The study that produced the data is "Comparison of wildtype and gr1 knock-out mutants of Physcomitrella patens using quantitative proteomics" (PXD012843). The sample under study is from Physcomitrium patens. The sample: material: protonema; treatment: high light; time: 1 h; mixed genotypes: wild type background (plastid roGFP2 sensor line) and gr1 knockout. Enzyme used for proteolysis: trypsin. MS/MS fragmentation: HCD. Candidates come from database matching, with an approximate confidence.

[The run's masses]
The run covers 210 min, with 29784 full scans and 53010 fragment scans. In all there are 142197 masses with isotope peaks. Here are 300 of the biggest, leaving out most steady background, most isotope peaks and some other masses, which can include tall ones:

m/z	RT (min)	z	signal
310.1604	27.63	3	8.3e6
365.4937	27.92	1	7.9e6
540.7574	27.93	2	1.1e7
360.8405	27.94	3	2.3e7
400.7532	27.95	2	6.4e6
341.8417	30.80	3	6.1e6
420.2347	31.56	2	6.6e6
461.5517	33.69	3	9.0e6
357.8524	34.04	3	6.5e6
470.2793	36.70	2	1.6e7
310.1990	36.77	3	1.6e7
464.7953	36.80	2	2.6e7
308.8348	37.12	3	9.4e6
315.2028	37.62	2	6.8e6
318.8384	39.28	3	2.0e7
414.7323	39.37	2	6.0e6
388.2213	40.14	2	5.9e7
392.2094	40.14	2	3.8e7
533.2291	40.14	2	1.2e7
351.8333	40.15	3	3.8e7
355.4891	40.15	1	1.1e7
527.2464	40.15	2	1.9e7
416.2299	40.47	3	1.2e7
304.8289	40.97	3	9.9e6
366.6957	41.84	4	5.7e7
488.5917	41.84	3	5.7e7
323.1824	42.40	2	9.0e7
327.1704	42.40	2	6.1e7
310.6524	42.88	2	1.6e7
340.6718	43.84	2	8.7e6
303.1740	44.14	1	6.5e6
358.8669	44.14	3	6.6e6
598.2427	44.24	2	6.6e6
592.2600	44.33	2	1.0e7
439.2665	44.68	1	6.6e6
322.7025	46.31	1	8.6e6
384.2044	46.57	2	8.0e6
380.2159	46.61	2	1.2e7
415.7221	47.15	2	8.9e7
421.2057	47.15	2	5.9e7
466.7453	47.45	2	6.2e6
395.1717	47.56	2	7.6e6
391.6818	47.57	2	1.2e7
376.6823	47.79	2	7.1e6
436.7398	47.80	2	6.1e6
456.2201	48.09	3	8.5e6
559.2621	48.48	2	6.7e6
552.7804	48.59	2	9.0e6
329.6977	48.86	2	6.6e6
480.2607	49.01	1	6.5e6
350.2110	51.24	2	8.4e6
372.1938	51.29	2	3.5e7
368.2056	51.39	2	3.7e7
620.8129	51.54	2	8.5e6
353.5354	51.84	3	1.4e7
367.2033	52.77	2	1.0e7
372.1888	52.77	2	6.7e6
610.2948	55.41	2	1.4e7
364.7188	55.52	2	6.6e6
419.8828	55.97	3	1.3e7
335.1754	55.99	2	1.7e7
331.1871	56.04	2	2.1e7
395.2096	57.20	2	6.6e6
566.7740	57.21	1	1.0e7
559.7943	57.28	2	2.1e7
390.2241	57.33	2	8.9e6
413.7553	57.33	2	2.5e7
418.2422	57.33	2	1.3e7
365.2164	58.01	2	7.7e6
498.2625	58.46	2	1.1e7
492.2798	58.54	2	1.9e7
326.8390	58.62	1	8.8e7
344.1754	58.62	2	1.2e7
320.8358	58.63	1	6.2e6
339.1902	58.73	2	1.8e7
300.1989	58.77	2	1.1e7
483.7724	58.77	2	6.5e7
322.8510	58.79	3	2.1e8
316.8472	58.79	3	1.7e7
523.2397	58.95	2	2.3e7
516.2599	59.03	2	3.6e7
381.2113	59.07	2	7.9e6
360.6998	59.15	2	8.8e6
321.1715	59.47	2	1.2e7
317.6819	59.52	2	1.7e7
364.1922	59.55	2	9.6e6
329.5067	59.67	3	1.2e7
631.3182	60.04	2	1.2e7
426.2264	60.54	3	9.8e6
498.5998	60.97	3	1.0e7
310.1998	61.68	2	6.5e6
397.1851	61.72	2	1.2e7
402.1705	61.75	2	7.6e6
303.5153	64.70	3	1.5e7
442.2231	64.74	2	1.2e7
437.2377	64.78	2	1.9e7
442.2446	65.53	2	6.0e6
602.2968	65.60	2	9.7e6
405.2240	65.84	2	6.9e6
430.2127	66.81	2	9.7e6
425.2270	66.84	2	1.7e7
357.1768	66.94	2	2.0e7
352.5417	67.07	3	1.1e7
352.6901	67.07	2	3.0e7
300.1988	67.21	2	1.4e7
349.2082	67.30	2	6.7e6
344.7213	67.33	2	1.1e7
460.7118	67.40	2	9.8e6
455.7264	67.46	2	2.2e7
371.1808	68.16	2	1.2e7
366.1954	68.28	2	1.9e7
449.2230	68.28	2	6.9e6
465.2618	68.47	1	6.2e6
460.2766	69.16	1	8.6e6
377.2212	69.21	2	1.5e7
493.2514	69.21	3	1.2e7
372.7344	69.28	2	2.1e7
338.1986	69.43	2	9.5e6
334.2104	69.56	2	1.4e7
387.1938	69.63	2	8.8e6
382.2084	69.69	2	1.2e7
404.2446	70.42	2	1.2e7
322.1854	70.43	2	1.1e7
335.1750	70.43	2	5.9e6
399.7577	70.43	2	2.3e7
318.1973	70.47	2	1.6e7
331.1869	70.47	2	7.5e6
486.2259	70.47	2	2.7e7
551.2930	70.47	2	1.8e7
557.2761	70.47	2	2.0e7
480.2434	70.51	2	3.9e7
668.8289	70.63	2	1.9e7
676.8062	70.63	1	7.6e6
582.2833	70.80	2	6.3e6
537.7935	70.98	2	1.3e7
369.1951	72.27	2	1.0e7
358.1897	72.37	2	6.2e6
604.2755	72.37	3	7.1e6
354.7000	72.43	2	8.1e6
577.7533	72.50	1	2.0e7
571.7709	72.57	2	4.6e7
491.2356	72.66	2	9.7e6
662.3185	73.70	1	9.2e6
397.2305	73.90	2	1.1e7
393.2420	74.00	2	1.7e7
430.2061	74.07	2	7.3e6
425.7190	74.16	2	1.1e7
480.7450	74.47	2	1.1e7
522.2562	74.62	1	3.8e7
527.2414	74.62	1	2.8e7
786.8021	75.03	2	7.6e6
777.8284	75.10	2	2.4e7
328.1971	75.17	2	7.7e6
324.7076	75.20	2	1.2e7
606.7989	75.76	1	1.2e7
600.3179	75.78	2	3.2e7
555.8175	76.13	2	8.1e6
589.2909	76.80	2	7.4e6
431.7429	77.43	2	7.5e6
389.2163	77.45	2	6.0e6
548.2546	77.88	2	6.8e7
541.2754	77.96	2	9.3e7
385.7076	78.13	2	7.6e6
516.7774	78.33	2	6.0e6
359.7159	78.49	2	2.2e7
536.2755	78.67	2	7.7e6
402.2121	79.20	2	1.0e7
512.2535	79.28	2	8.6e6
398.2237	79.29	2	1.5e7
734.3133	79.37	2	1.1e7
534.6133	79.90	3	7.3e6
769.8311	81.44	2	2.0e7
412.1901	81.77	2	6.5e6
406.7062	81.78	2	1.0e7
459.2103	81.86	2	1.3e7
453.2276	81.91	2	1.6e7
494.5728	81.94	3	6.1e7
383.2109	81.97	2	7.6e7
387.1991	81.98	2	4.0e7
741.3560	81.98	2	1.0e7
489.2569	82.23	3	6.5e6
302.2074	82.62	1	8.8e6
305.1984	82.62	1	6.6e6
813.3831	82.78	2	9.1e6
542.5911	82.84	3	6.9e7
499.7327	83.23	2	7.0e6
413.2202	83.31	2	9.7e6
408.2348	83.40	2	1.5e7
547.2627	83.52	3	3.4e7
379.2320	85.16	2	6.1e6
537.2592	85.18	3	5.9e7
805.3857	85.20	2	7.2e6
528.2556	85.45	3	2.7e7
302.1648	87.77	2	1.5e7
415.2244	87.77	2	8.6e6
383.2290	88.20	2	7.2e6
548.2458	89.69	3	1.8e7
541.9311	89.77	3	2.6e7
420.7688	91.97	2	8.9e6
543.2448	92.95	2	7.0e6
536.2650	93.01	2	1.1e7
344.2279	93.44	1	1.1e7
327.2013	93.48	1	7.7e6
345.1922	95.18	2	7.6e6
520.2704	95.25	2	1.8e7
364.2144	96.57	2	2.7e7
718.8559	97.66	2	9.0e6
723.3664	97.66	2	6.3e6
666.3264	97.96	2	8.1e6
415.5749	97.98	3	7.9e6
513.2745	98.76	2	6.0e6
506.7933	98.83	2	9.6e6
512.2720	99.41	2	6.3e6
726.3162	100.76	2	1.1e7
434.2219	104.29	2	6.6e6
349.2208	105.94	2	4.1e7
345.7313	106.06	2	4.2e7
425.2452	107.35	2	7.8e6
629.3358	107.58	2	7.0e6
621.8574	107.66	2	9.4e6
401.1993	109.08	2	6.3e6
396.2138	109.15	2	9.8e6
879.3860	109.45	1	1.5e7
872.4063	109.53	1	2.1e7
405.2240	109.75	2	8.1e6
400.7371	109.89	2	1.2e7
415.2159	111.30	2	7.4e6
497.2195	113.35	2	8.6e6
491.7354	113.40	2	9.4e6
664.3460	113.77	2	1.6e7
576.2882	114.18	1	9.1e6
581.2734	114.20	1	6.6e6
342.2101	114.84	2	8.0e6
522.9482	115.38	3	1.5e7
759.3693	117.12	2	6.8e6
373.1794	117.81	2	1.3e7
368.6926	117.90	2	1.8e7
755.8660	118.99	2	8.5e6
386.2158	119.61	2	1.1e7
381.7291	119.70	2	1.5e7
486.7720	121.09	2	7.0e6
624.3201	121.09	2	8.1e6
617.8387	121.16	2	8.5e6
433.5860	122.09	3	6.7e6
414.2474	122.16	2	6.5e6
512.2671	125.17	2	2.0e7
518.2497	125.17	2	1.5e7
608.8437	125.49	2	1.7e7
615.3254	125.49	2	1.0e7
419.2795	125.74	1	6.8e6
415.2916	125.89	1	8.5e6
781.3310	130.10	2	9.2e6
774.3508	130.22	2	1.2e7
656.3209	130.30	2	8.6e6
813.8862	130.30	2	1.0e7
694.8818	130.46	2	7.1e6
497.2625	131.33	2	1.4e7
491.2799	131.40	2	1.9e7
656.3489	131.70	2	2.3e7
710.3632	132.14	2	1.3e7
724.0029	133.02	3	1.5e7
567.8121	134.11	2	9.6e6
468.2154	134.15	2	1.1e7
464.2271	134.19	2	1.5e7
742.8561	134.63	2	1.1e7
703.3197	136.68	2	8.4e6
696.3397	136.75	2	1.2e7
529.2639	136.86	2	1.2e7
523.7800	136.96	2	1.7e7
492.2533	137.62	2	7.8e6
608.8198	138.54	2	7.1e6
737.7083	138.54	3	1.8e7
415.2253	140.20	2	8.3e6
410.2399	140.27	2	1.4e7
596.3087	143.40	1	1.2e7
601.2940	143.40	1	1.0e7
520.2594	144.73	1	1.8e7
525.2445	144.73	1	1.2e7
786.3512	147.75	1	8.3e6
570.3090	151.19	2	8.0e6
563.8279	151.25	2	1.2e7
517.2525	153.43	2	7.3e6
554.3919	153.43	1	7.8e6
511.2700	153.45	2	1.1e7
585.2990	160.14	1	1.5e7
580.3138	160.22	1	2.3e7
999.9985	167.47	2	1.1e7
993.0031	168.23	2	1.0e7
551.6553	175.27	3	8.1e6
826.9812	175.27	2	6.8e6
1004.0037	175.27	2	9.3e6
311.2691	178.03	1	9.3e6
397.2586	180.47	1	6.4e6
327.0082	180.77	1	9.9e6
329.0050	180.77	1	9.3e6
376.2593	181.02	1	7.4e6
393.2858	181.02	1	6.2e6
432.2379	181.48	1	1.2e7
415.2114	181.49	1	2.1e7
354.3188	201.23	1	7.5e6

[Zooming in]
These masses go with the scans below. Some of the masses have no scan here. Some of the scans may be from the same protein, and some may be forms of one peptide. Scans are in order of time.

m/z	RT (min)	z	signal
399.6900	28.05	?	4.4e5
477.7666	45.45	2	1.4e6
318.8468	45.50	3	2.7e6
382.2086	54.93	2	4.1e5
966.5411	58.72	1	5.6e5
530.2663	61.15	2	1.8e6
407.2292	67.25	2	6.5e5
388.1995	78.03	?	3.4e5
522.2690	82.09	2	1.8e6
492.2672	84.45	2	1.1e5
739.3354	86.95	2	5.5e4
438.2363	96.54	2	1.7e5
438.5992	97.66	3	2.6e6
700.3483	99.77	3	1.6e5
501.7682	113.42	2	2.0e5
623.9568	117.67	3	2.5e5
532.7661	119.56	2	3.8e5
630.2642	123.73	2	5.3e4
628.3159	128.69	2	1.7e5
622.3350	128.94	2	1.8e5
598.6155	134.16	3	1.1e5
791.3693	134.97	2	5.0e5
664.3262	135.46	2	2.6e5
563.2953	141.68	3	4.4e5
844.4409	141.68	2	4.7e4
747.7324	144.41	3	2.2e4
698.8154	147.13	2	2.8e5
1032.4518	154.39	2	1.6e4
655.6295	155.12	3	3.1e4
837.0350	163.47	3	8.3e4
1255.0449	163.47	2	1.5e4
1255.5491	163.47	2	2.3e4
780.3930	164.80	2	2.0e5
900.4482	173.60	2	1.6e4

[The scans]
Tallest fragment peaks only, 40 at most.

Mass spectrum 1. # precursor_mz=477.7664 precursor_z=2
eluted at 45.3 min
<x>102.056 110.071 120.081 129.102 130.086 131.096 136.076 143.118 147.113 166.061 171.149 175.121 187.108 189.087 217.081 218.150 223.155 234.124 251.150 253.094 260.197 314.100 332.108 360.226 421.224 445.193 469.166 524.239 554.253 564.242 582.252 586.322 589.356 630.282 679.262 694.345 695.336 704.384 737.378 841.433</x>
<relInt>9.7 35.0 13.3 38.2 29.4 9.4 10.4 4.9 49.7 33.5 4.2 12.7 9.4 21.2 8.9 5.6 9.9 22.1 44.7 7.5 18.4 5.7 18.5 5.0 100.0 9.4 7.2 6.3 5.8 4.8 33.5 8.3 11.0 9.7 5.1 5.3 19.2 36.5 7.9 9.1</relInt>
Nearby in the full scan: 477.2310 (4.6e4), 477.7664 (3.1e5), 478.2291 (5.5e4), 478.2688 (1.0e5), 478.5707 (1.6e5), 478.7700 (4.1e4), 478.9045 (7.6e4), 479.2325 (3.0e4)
Fragment ions: 147.113 y1+ | 260.197 y2+ | 589.356 y5+ | 704.384 y6+ | 421.224 y7++ | 251.150 b2+ | 582.252 b5+ | 695.336 b6+ | 129.102 y1-H2O+ | 130.086 y1-NH3+ | 564.242 b5-H2O+ | 223.155 a2+ | 554.253 a5+ | 189.087 internal SE-CO | 217.081 internal SE | 253.094 internal HD | 314.100 internal DSE-H2O | 332.108 internal DSE | 445.193 internal DSEI | 469.166 internal HDSE | 102.056 immonium E | 110.071 immonium H
What it could be:
#1 IHDSEILK (near certain)

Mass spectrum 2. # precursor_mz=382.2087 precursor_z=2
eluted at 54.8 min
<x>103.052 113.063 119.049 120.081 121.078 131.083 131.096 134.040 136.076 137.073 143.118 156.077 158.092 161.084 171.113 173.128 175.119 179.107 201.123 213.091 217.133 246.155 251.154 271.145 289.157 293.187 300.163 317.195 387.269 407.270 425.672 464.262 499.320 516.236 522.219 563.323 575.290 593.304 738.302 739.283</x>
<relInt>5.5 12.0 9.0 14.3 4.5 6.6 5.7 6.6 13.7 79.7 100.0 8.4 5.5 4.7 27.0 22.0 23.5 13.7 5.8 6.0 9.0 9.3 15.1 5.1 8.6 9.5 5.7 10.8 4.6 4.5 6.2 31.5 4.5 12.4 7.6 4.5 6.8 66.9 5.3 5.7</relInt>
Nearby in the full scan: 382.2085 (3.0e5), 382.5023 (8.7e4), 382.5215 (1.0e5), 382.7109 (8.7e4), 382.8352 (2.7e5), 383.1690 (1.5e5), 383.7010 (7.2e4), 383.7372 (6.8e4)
Fragment ions: 175.119 y1+ | 246.155 y2+ | 317.195 y3+ | 464.262 y4+ | 593.304 y5+ | 171.113 b2+ | 158.092 y1-NH3+ | 300.163 y3-NH3+ | 575.290 y5-H2O+ | 143.118 a2+ | 120.081 immonium F
What it could be:
#1 AVEFAAR (very likely)

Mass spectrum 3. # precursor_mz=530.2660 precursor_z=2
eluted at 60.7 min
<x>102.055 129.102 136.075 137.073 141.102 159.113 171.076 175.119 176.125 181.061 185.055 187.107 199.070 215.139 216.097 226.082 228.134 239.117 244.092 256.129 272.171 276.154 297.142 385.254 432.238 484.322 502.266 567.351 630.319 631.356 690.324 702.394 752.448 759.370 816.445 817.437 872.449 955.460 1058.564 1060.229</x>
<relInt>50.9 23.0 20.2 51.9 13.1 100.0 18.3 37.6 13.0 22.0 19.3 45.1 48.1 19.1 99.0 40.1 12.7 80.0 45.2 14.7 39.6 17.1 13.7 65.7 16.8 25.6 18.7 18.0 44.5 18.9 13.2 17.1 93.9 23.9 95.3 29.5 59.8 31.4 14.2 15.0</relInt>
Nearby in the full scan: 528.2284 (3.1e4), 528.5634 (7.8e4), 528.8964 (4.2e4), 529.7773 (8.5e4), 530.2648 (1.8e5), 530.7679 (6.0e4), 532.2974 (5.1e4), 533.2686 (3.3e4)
Fragment ions: 175.119 y1+ | 385.254 y3+ | 484.322 y4+ | 631.356 y5+ | 702.394 y6+ | 816.445 y8+ | 244.092 b2+ | 226.082 b2-H2O+ | 216.097 a2+ | 102.055 immonium E
What it could be:
#1 NEGGAM(+15.99)VPLR (near certain)

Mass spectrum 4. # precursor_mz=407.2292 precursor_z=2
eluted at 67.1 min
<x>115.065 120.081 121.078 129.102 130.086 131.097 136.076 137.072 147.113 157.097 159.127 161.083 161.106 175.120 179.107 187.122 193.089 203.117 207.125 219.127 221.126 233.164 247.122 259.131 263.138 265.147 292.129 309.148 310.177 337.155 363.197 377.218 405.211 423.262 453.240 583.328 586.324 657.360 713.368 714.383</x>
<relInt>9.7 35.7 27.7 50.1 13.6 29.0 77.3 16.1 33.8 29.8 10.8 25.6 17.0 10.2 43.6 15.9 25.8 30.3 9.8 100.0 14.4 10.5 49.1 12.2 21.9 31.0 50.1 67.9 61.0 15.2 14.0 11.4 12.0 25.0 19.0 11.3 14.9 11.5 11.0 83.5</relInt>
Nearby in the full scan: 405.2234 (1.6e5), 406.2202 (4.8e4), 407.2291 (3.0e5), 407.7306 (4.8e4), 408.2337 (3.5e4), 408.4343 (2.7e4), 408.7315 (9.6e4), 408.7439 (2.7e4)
Fragment ions: 147.113 y1+ | 310.177 y2+ | 423.262 y3+ | 586.324 y4+ | 657.360 y5+ | 714.383 y6+ | 157.097 b2+ | 130.086 y1-NH3+ | 129.102 a2+ | 292.129 internal GAY | 405.211 internal GAYI | 136.076 immonium Y
What it could be:
#1 VGAYIYK (near certain)

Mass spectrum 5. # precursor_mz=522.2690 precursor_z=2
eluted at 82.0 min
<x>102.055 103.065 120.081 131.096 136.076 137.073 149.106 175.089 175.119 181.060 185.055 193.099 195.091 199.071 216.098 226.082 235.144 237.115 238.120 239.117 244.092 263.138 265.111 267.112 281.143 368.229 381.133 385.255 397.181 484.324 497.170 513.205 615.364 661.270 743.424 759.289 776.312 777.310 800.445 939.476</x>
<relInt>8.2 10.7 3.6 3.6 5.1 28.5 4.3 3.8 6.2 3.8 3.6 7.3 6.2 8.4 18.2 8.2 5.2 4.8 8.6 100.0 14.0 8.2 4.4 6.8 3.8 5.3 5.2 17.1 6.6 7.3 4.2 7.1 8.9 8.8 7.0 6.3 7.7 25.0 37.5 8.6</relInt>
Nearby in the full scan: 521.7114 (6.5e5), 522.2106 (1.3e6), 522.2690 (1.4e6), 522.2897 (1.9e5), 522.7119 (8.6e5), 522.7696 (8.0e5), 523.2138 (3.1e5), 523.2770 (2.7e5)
Relative to scan 3, this peptide measures about 15.99 Da lighter. Shared peaks include scan 3's b2+, y1+, y3+ and y4+. Shifted by that mass: that scan's y5+ to 615.364, y8+ to 800.445.
Fragment ions: 175.119 y1+ | 385.255 y3+ | 484.324 y4+ | 615.364 y5+ | 743.424 y7+ | 800.445 y8+ | 244.092 b2+ | 368.229 y3-NH3+ | 226.082 b2-H2O+ | 216.098 a2+ | 102.055 immonium E
What it could be:
#1 NEGGAMVPLR (near certain)

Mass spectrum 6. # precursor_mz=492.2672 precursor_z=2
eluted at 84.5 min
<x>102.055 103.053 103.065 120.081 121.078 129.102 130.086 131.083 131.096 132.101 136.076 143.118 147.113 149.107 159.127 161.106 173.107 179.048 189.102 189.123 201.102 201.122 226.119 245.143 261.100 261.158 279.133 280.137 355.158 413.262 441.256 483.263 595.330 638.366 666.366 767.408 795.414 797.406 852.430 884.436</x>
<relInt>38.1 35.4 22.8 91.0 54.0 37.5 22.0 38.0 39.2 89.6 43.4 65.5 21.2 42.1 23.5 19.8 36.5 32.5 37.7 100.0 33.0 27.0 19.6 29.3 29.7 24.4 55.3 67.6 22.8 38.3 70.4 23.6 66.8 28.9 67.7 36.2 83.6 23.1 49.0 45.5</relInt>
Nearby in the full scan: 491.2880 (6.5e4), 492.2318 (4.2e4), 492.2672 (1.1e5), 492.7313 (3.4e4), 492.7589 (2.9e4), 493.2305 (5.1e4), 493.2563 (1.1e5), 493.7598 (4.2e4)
Fragment ions: 132.101 y1+ | 189.123 y2+ | 441.256 b4+ | 595.330 b6+ | 666.366 b7+ | 795.414 b8+ | 852.430 b9+ | 413.262 a4+ | 483.263 precursor-H2O++ | 226.119 internal PGA | 355.158 internal PGAE | 102.055 immonium E
What it could be:
#1 RGNLPGAEGL (near certain)

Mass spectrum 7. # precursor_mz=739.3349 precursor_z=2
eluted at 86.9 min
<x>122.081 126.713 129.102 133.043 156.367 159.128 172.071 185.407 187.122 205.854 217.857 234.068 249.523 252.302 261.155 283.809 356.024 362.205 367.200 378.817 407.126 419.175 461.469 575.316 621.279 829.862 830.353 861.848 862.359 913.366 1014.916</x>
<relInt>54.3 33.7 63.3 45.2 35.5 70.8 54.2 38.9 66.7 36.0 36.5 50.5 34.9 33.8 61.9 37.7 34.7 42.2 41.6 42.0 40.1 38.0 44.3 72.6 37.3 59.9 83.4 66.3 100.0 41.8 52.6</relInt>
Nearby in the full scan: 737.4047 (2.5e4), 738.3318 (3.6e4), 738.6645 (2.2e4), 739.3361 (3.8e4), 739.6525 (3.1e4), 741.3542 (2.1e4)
Fragment ions: 261.155 y2+ | 362.205 y3+ | 575.316 y5+ | 172.071 b2+ | 129.102 y1-H2O+ | 133.043 immonium C(cam)
What it could be:
#1 GNC(+57.02)DDELVNVTNK (likely)

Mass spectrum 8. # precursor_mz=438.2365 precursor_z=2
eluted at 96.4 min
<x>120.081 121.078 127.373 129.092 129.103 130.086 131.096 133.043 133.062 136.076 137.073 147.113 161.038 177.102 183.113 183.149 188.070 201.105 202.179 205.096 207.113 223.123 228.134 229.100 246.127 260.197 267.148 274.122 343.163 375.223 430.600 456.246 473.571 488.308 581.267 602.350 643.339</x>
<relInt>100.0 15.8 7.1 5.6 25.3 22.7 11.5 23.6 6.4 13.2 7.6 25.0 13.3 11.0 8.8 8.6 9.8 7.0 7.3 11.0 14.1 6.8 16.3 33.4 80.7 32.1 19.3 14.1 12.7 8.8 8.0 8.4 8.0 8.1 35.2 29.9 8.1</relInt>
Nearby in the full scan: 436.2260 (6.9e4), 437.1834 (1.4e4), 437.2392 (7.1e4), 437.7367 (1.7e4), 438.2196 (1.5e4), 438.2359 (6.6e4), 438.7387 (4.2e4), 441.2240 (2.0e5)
Fragment ions: 147.113 y1+ | 260.197 y2+ | 375.223 y3+ | 488.308 y4+ | 602.350 y5+ | 274.122 b2+ | 129.103 y1-H2O+ | 130.086 y1-NH3+ | 133.043 a1+ | 246.127 a2+ | 343.163 internal NLD | 456.246 internal INLD
What it could be:
#1 C(+57.02)INLDLK (near certain)

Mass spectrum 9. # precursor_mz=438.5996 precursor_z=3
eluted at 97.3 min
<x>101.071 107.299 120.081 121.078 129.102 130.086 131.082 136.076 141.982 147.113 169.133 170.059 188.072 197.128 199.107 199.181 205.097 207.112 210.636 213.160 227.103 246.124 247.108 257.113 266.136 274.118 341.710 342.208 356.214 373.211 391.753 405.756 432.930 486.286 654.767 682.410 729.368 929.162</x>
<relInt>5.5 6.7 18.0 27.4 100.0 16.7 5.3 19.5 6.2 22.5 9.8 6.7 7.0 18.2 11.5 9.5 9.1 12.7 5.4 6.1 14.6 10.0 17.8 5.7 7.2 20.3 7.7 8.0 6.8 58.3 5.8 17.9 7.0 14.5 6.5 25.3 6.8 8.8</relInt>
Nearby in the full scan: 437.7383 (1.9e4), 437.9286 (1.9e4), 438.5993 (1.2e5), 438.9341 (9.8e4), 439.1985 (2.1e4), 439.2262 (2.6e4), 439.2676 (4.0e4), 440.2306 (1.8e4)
Fragment ions: 147.113 y1+ | 373.211 y3+ | 486.286 y4+ | 682.410 y6+ | 341.710 y6++ | 405.756 y7++ | 129.102 y1-H2O+ | 130.086 y1-NH3+ | 274.118 b2-H2O+ | 356.214 b6-H2O++ | 101.071 a1+ | 432.930 precursor-NH3+++ | 136.076 immonium Y
What it could be:
#1 QYVIKPVIPEK (near certain)

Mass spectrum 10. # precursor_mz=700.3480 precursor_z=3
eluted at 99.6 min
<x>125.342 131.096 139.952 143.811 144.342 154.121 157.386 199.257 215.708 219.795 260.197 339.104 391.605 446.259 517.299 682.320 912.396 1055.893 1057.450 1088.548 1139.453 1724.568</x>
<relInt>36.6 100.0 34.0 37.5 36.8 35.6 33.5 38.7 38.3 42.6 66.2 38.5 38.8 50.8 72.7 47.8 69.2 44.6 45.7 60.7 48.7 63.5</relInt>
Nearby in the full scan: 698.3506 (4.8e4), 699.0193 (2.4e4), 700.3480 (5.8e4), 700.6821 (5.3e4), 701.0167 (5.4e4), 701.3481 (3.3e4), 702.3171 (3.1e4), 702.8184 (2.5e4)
Fragment ions: 260.197 y2+ | 446.259 y4+ | 517.299 y5+ | 1088.548 y10+ | 682.320 b6+ | 912.396 b8+
What it could be:
#1 ISTQHDETVTNDQIAADLK (very likely)

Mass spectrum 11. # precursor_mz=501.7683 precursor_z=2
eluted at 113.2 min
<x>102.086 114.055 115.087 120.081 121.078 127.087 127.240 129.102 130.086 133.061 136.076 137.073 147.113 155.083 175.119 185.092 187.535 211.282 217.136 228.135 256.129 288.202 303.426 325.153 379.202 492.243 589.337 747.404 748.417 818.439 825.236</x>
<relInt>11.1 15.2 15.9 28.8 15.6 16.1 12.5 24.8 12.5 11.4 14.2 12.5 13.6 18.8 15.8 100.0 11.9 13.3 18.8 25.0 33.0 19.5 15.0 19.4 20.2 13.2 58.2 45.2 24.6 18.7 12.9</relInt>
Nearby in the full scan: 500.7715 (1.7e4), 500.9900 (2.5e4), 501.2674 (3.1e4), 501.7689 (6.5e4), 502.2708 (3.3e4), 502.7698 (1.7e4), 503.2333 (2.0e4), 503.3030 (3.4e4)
Fragment ions: 147.113 y1+ | 379.202 y3+ | 589.337 y5+ | 747.404 y7+ | 818.439 y8+ | 114.055 b1+ | 185.092 b2+ | 256.129 b3+ | 129.102 y1-H2O+ | 130.086 y1-NH3+ | 325.153 b4-H2O+ | 228.135 a3+
What it could be:
#1 (+42.01)-AAASAPITMK (near certain)

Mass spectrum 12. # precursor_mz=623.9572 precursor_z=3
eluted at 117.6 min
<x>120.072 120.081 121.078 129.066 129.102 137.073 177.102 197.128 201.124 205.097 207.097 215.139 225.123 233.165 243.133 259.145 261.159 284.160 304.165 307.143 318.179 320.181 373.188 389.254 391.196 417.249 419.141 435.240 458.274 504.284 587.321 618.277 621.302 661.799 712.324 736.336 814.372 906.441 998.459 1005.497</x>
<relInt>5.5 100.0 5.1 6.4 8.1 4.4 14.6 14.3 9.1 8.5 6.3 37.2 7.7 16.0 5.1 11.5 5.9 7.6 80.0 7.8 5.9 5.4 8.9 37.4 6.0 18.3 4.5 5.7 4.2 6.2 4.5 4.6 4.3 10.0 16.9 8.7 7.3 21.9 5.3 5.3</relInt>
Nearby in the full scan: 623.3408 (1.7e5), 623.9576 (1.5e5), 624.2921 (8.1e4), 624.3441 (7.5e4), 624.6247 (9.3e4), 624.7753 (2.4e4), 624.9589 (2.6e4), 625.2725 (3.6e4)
Fragment ions: 307.143 y2+ | 435.240 y3+ | 621.302 y5+ | 736.336 y6+ | 906.441 y8+ | 1005.497 y9+ | 618.277 y11++ | 661.799 y12++ | 712.324 y13++ | 814.372 y15++ | 243.133 b2+ | 129.102 y1-H2O+ | 225.123 b2-H2O+ | 215.139 a2+ | 177.102 internal GF-CO | 205.097 internal GF | 318.179 internal IGF | 419.141 internal TSDD | 120.081 immonium F
What it could be:
#1 EIGFTSDDVGLDADKC(+57.02)K (near certain)

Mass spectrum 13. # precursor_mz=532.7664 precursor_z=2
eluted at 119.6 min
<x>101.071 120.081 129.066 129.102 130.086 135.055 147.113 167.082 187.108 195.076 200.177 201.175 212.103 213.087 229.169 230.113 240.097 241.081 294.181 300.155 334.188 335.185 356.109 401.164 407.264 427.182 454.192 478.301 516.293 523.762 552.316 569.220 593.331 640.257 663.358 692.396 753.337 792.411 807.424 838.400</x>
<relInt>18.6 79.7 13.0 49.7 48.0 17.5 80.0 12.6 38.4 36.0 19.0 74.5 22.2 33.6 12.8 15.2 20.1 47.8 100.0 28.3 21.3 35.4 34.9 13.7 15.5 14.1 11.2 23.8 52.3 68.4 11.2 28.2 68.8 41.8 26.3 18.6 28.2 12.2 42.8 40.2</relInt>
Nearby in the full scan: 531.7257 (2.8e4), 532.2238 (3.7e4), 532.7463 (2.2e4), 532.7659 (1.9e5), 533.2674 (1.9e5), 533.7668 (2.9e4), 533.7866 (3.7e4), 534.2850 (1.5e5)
Fragment ions: 147.113 y1+ | 294.181 y2+ | 407.264 y3+ | 478.301 y4+ | 593.331 y5+ | 692.396 y6+ | 807.424 y7+ | 129.102 y1-H2O+ | 130.086 y1-NH3+ | 240.097 b2-H2O+ | 241.081 b2-NH3+ | 356.109 b3-NH3+ | 454.192 b4-H2O+ | 569.220 b5-H2O+ | 640.257 b6-H2O+ | 753.337 b7-H2O+ | 101.071 a1+ | 230.113 a2+ | 523.762 precursor-H2O++ | 300.155 internal DAL | 401.164 internal DVDA | 120.081 immonium F
What it could be:
#1 QEDVDALFK (near certain)

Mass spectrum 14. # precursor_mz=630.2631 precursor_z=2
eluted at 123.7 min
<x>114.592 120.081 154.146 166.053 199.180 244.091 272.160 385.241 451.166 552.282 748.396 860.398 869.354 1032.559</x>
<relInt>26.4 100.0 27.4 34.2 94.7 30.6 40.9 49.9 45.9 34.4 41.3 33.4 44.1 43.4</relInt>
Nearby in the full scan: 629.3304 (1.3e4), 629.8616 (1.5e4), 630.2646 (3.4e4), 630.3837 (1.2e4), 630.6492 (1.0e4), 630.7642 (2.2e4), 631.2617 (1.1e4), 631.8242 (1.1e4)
Fragment ions: 166.053 y1+ | 451.166 y4+ | 869.354 y7+ | 244.091 b2+ | 120.081 immonium F
What it could be:
#1 ENFDFRPGMM(+15.99) (toss-up)

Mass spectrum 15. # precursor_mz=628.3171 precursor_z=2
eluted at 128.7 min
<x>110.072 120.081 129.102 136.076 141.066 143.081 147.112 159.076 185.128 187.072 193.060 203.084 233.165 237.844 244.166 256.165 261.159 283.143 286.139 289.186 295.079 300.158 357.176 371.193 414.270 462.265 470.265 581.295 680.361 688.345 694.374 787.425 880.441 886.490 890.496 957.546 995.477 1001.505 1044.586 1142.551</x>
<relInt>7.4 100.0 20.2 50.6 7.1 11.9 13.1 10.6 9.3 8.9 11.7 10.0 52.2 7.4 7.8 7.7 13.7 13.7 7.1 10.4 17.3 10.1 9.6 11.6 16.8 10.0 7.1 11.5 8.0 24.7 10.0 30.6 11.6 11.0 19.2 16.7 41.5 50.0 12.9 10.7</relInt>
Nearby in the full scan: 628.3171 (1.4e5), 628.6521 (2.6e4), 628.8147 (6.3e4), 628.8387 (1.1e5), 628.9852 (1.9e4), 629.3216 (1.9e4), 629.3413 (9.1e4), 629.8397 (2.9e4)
Fragment ions: 147.112 y1+ | 289.186 y3+ | 581.295 y5+ | 694.374 y6+ | 880.441 y8+ | 995.477 y9+ | 1142.551 y10+ | 261.159 b2+ | 129.102 y1-H2O+ | 233.165 a2+ | 159.076 internal GE-CO | 187.072 internal GE | 300.158 internal GEL | 120.081 immonium F | 136.076 immonium Y
What it could be:
#1 LFDGELYEAAK (near certain)
Apparently also in the isolation window: AAIDVVC(+57.02)NPLGK/2 at m/z 628.84, with 143.081 b2+ | 256.165 b3+ | 371.193 b4+ | 414.270 y4+ | 688.345 y6+ | 1001.505 y9+

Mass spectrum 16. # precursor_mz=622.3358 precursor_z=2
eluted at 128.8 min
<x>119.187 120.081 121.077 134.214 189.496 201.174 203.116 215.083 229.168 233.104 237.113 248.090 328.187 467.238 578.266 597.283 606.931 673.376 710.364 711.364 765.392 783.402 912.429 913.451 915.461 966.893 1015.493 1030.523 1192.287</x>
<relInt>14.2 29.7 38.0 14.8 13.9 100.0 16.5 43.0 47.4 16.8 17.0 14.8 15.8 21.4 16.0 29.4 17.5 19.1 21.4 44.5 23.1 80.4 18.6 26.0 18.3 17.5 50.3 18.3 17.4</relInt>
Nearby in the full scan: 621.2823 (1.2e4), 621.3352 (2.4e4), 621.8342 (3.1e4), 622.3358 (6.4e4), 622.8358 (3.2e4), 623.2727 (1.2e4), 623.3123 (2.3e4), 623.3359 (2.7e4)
Fragment ions: 1030.523 y8+ | 328.187 b3+ | 765.392 b7+ | 912.429 b8+ | 120.081 immonium F
What it could be:
#1 VLDPENPFRR selected as M+1 (toss-up)

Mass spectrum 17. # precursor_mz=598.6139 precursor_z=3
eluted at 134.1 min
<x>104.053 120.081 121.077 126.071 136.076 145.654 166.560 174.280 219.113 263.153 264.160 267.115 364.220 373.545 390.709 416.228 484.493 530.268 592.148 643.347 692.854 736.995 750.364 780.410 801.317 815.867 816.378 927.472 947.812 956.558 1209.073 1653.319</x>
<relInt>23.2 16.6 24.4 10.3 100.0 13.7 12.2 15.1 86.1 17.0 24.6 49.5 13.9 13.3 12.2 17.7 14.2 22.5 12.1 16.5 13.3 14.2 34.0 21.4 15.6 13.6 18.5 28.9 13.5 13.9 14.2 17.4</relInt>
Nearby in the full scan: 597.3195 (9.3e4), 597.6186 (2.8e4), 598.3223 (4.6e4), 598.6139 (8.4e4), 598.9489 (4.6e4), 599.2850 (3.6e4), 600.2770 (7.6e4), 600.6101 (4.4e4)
Fragment ions: 416.228 y4+ | 530.268 y5+ | 643.347 y6+ | 780.410 y7+ | 390.709 y7++ | 927.472 y8+ | 692.854 y12++ | 750.364 y13++ | 267.115 a2+ | 104.053 immonium M | 120.081 immonium F | 136.076 immonium Y
What it could be:
#1 YMDENTIFHLNPSGR (near certain)

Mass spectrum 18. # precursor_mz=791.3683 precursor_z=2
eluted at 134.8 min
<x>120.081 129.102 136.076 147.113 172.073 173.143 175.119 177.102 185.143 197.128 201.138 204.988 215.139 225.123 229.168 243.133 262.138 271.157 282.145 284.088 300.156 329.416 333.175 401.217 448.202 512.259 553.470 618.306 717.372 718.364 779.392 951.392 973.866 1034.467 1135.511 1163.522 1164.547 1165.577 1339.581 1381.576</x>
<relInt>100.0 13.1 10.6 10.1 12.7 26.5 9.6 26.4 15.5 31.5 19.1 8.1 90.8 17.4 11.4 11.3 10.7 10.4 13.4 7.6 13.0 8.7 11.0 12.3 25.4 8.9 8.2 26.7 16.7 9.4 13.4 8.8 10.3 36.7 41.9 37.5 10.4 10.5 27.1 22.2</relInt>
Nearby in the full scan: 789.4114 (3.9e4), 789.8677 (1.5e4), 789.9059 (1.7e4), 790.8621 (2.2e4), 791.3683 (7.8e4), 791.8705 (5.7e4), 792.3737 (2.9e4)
Compared with scan 12, the neutral mass is about 288.13 Da lighter. The peaks in common include scan 12's b2+. Moved by the same mass: that scan's y3+ to 147.113 (y1+ here), y5+ to 333.175 (y3+ here), y6+ to 448.202 (y4+ here), y8+ to 618.306 (y6+ here), y9+ to 717.372 (y7+ here).
Fragment ions: 147.113 y1+ | 262.138 y2+ | 333.175 y3+ | 448.202 y4+ | 618.306 y6+ | 717.372 y7+ | 1034.467 y10+ | 1135.511 y11+ | 1339.581 y13+ | 243.133 b2+ | 300.156 b3+ | 129.102 y1-H2O+ | 225.123 b2-H2O+ | 282.145 b3-H2O+ | 215.139 a2+ | 120.081 immonium F
What it could be:
#1 EIGFTSDDVGLDADK (near certain)

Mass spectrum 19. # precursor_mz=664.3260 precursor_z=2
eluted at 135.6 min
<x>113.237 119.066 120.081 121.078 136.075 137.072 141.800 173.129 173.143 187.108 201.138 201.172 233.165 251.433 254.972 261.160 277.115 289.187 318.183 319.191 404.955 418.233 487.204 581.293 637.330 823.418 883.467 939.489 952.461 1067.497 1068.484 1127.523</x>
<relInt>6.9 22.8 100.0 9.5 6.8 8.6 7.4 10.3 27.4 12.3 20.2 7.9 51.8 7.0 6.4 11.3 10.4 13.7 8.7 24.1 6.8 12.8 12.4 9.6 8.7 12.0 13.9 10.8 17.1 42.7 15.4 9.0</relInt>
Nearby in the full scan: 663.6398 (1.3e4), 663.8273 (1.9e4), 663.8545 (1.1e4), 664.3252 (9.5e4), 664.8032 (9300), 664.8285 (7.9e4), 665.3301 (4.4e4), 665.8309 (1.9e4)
Fragment ions: 289.187 y3+ | 418.233 y4+ | 581.293 y5+ | 823.418 y7+ | 952.461 y8+ | 1067.497 y9+ | 261.160 b2+ | 233.165 a2+ | 487.204 internal DEEL | 120.081 immonium F | 136.075 immonium Y
What it could be:
#1 LFDEELYEAAK (near certain)

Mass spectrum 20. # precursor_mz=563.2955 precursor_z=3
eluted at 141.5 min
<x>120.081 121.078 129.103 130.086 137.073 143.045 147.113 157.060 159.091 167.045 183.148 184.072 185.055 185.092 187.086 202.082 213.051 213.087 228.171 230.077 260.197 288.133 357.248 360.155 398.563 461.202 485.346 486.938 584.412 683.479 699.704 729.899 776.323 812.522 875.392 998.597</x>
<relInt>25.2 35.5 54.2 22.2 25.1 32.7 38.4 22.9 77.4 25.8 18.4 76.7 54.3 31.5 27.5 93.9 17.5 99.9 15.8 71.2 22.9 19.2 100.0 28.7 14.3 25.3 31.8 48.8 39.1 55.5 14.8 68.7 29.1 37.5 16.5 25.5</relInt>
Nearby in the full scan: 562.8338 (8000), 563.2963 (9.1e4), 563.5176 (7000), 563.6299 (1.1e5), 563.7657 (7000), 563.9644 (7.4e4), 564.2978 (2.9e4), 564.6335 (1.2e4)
Fragment ions: 147.113 y1+ | 260.197 y2+ | 357.248 y3+ | 485.346 y4+ | 584.412 y5+ | 683.479 y6+ | 812.522 y7+ | 998.597 y8+ | 729.899 y12++ | 486.938 y12+++ | 230.077 b2+ | 129.103 y1-H2O+ | 130.086 y1-NH3+ | 213.051 b2-NH3+ | 202.082 a2+ | 185.092 internal DP-CO | 213.087 internal DP | 228.171 internal VK | 288.133 internal TW | 360.155 internal PDF | 461.202 internal PDFT | 776.323 internal PDFTWE | 120.081 immonium F | 159.091 immonium W
What it could be:
#1 NDPDFTWEVVKPLK (near certain)

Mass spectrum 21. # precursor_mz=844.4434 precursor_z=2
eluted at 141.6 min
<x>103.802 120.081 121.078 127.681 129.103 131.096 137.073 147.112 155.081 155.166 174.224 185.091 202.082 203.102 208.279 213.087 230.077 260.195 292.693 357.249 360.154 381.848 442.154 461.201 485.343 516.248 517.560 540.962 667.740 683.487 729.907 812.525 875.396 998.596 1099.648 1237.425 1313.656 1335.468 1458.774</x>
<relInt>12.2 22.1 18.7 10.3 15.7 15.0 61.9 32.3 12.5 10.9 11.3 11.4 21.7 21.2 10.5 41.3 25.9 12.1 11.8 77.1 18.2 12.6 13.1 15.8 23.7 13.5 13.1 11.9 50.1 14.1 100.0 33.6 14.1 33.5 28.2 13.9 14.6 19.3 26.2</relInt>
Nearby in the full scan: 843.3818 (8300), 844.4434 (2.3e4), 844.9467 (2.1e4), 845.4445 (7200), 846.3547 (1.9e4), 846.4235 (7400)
Same neutral mass as scan 20, at another charge and at about the same time. The peaks in common include scan 20's y1+, y2+, y3+, y4+, y6+, y7+, y8+ and y12++.
Fragment ions: 147.112 y1+ | 260.195 y2+ | 357.249 y3+ | 485.343 y4+ | 683.487 y6+ | 812.525 y7+ | 998.596 y8+ | 1099.648 y9+ | 1458.774 y12+ | 729.907 y12++ | 230.077 b2+ | 442.154 b4+ | 129.103 y1-H2O+ | 202.082 a2+ | 185.091 internal DP-CO | 213.087 internal DP | 360.154 internal PDF | 461.201 internal PDFT | 516.248 internal TWEV | 120.081 immonium F
What it could be:
#1 NDPDFTWEVVKPLK (near certain)

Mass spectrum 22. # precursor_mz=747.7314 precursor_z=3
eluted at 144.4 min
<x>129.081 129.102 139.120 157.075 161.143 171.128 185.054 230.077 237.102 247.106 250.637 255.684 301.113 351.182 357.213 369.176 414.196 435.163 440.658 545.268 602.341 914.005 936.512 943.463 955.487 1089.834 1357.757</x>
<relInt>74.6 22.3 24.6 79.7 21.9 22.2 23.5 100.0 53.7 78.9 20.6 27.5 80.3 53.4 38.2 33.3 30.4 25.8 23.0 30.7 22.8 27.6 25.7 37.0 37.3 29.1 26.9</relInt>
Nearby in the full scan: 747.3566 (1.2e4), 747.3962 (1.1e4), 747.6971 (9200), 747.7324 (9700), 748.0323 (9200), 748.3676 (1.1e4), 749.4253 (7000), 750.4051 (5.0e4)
Fragment ions: 943.463 y8+ | 914.005 y16++ | 230.077 b2+ | 301.113 b3+ | 414.196 b4+ | 129.102 y1-H2O+
What it could be:
#1 DNAILNTVVTQKPILDDDQK selected as M+1 (toss-up)

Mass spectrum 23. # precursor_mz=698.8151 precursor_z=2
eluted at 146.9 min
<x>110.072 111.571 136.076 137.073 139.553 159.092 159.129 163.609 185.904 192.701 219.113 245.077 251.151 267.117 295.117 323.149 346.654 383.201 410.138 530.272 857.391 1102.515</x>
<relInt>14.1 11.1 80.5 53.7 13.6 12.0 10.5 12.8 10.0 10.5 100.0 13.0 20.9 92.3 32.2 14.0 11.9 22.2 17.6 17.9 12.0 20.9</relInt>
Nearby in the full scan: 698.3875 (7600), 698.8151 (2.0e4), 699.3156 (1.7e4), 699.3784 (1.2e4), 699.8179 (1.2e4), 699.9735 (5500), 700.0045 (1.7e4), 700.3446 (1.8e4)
Fragment ions: 383.201 y3+ | 530.272 y4+ | 1102.515 y9+ | 410.138 b3+ | 267.117 a2+ | 245.077 internal DE | 251.151 internal HL | 110.072 immonium H | 136.076 immonium Y
What it could be:
#1 YMDENTIFHLN (very likely)

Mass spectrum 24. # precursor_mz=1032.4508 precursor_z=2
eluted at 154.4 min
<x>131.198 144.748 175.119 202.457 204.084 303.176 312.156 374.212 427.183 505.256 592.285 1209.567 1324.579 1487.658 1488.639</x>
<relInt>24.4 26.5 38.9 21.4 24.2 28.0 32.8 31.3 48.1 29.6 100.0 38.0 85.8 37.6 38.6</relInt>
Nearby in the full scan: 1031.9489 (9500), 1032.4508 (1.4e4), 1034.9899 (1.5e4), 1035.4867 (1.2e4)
Fragment ions: 175.119 y1+ | 303.176 y2+ | 374.212 y3+ | 505.256 y4+ | 592.285 y5+ | 1209.567 y10+ | 1324.579 y11+ | 1487.658 y12+ | 312.156 b3-H2O+ | 427.183 b4-H2O+
What it could be:
#1 ESIDMYDNFDQISMAQR selected as M+1 (near certain)

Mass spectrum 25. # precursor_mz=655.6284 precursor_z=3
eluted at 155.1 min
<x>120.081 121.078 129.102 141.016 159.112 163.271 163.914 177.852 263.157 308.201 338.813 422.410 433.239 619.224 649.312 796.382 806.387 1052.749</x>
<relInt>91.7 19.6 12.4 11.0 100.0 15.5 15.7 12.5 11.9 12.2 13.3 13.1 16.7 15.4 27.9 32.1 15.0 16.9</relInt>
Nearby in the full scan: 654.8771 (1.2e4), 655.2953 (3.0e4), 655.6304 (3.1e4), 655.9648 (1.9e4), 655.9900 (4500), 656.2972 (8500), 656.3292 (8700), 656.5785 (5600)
Fragment ions: 433.239 y5+ | 649.312 y7+ | 796.382 y8+ | 129.102 y1-H2O+ | 159.112 a2+ | 120.081 immonium F
What it could be:
#1 SVGGGDDAFNTFFSETGAGK selected as M+1 (toss-up)

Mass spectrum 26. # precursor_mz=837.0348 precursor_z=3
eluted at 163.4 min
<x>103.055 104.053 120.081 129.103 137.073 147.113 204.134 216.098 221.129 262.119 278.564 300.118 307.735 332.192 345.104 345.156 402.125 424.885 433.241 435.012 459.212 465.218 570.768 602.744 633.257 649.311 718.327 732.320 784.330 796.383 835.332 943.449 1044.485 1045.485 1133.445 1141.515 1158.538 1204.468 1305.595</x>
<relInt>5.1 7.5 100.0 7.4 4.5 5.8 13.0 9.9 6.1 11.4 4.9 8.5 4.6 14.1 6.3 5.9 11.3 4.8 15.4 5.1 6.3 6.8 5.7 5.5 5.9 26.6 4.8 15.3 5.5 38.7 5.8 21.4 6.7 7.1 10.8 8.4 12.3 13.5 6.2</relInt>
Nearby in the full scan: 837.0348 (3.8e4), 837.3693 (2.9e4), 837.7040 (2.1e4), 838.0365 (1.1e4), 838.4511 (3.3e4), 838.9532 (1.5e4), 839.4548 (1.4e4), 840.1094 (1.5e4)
Fragment ions: 147.113 y1+ | 204.134 y2+ | 332.192 y4+ | 433.241 y5+ | 649.311 y7+ | 796.383 y8+ | 943.449 y9+ | 1044.485 y10+ | 1158.538 y11+ | 1305.595 y12+ | 633.257 b6+ | 732.320 b7+ | 1133.445 b12+ | 1204.468 b13+ | 129.103 y1-H2O+ | 1141.515 y11-NH3+ | 570.768 y11-H2O++ | 216.098 internal NT | 262.119 internal FN | 300.118 internal PSD | 345.104 internal GGDD | 104.053 immonium M | 120.081 immonium F | 1045.485 y10+ M+1
What it could be:
#1 MPSDTTVGGGDDAFNTFFSETGAGK (near certain)

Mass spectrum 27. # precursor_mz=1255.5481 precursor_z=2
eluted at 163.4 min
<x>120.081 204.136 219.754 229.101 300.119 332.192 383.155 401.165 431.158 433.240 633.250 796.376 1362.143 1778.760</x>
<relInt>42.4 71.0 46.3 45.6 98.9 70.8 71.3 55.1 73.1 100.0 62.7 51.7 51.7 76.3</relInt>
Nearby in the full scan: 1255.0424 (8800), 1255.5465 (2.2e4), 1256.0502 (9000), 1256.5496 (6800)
Fragment ions: 204.136 y2+ | 332.192 y4+ | 433.240 y5+ | 796.376 y8+ | 229.101 b2+ | 431.158 b4+ | 633.250 b6+ | 300.119 internal PSD | 401.165 internal PSDT | 120.081 immonium F
What it could be:
#1 MPSDTTVGGGDDAFNTFFSETGAGK selected as M+1 (toss-up)
#2 MPSDTTVGGGDDAFN(+0.98)TFFSETGAGK (long shot)

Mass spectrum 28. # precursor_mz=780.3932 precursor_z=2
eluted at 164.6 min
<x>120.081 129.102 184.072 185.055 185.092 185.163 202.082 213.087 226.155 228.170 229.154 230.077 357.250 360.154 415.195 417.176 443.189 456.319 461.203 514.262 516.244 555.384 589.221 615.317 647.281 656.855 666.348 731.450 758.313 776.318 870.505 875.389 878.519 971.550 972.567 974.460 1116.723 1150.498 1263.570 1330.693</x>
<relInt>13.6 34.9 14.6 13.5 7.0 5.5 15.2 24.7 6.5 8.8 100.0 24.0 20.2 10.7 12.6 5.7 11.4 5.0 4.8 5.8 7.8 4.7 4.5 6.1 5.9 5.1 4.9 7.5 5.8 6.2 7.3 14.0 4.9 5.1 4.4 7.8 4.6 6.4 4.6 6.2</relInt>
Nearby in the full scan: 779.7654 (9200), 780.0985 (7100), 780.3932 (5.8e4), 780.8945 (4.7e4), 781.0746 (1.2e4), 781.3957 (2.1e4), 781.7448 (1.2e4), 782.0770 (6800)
Relative to scan 20, this peptide measures about 128.09 Da lighter. Shared peaks include that scan's b2+. Moved by the same mass: scan 20's y3+ to 229.154 (y2+ here), y4+ to 357.250 (y3+ here), y5+ to 456.319 (y4+ here), y6+ to 555.384 (y5+ here), y8+ to 870.505 (y7+ here).
Fragment ions: 229.154 y2+ | 357.250 y3+ | 456.319 y4+ | 555.384 y5+ | 870.505 y7+ | 971.550 y8+ | 1330.693 y11+ | 230.077 b2+ | 589.221 b5+ | 656.855 y11-H2O++ | 202.082 a2+ | 185.092 internal DP-CO | 213.087 internal DP | 226.155 internal KP | 228.170 internal VK | 360.154 internal PDF | 415.195 internal WEV | 417.176 internal TWE | 461.203 internal PDFT | 514.262 internal WEVV | 516.244 internal TWEV | 647.281 internal PDFTW | 776.318 internal PDFTWE | 120.081 immonium F
What it could be:
#1 NDPDFTWEVVKPL (near certain)

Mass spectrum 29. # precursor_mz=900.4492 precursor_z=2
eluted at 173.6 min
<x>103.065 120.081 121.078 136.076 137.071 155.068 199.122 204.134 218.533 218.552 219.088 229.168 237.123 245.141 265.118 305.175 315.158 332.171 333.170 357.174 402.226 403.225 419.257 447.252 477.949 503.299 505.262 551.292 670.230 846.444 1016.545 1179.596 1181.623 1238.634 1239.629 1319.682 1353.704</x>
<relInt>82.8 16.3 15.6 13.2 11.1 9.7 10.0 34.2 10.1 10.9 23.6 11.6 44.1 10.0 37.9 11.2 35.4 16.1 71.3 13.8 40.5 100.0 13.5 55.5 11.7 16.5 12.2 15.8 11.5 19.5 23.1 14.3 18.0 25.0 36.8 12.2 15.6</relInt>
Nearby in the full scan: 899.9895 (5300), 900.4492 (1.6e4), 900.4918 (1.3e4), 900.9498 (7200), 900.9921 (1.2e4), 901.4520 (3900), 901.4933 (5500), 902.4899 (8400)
Fragment ions: 204.134 y2+ | 503.299 y4+ | 846.444 y7+ | 1016.545 y9+ | 1179.596 y10+ | 265.118 b2+ | 237.123 a2+ | 136.076 immonium Y
What it could be:
#1 TYLDQYGIDDIWIGK (very likely)

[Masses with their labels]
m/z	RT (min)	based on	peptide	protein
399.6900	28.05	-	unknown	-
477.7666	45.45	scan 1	IHDSEILK	S-adenosylmethionine synthase (A0A2K1INA6)
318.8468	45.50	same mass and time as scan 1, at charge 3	IHDSEILK	S-adenosylmethionine synthase (A0A2K1INA6)
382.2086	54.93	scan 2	AVEFAAR	Clathrin heavy chain (A9RFW2)
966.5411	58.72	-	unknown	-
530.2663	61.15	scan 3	NEGGAM(+15.99)VPLR	S-adenosylmethionine synthase (A0A2K1INA6)
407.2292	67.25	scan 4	VGAYIYK	Clathrin heavy chain (A9RFW2)
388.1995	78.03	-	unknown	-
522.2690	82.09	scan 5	NEGGAMVPLR	S-adenosylmethionine synthase (A0A2K1INA6)
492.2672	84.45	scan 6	RGNLPGAEGL	Clathrin heavy chain (A9RFW2)
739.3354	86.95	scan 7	GNC(+57.02)DDELVNVTNK (uncertain)	a variant or close relative of Clathrin heavy chain (A9RFW2), if the peptide is right
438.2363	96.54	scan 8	C(+57.02)INLDLK	S-adenosylmethionine synthase (A0A2K1INA6)
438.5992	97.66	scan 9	QYVIKPVIPEK	S-adenosylmethionine synthase (A0A2K1INA6)
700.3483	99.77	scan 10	ISTQHDETVTNDQIAADLK	S-adenosylmethionine synthase (A0A2K1INA6)
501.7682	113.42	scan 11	(+42.01)-AAASAPITMK	Clathrin heavy chain (A9RFW2)
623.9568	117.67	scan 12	EIGFTSDDVGLDADKC(+57.02)K	S-adenosylmethionine synthase (A0A2K1INA6)
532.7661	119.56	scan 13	QEDVDALFK	3-oxoacyl-[acyl-carrier-protein] reductase (A0A2K1J1R5)
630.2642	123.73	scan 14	ENFDFRPGMM(+15.99) (uncertain)	S-adenosylmethionine synthase (A0A2K1INA6), if the peptide is right
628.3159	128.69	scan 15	LFDGELYEAAK	a variant or close relative of Clathrin heavy chain (A9RFW2)
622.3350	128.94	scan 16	VLDPENPFRR selected as M+1 (only a guess)	a variant or close relative of Clathrin heavy chain (A9RFW2), if the peptide is right
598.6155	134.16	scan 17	YMDENTIFHLNPSGR	S-adenosylmethionine synthase (A0A2K1INA6)
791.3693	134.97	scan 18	EIGFTSDDVGLDADK	S-adenosylmethionine synthase (A0A2K1INA6)
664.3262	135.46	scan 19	LFDEELYEAAK	Clathrin heavy chain (A9RFW2)
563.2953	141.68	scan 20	NDPDFTWEVVKPLK	S-adenosylmethionine synthase (A0A2K1INA6)
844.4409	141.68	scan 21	NDPDFTWEVVKPLK	S-adenosylmethionine synthase (A0A2K1INA6)
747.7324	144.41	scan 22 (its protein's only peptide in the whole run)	DNAILNTVVTQKPILDDDQK selected as M+1 (uncertain)	ARK, if the peptide is right (rests on one peptide)
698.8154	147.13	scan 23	YMDENTIFHLN	S-adenosylmethionine synthase (A0A2K1INA6)
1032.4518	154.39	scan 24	ESIDMYDNFDQISMAQR selected as M+1	Clathrin heavy chain (A9RFW2)
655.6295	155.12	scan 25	SVGGGDDAFNTFFSETGAGK selected as M+1 (uncertain)	Tubulin alpha chain (A0A2K1KLU8), if the peptide is right
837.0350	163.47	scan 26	MPSDTTVGGGDDAFNTFFSETGAGK	a variant or close relative of Tubulin alpha chain (A0A2K1KLU8)
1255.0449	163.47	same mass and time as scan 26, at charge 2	MPSDTTVGGGDDAFNTFFSETGAGK	a variant or close relative of Tubulin alpha chain (A0A2K1KLU8)
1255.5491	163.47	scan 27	MPSDTTVGGGDDAFNTFFSETGAGK selected as M+1 (uncertain)	a variant or close relative of Tubulin alpha chain (A0A2K1KLU8)
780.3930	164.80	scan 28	NDPDFTWEVVKPL	S-adenosylmethionine synthase (A0A2K1INA6)
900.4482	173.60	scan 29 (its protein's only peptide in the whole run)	TYLDQYGIDDIWIGK	CPS/KS (rests on one peptide)

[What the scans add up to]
- Scans 1, 3, 5, 8, 9, 10, 12, 17, 18, 20, 21, 23 and 28: 11 peptides of S-adenosylmethionine synthase (PHYPA_027064, A0A2K1INA6). These scans cover residues 83-99, 186-195, 201-245, 336-343, 357-363 and 382-395 of its 417 residues. Scan 14 may belong here too.
- Scans 2, 4, 6, 11, 15, 19 and 24: 7 peptides of Clathrin heavy chain (LOC112293143, A9RFW2) or of its close relatives. Scans 7 and 16 may belong here too.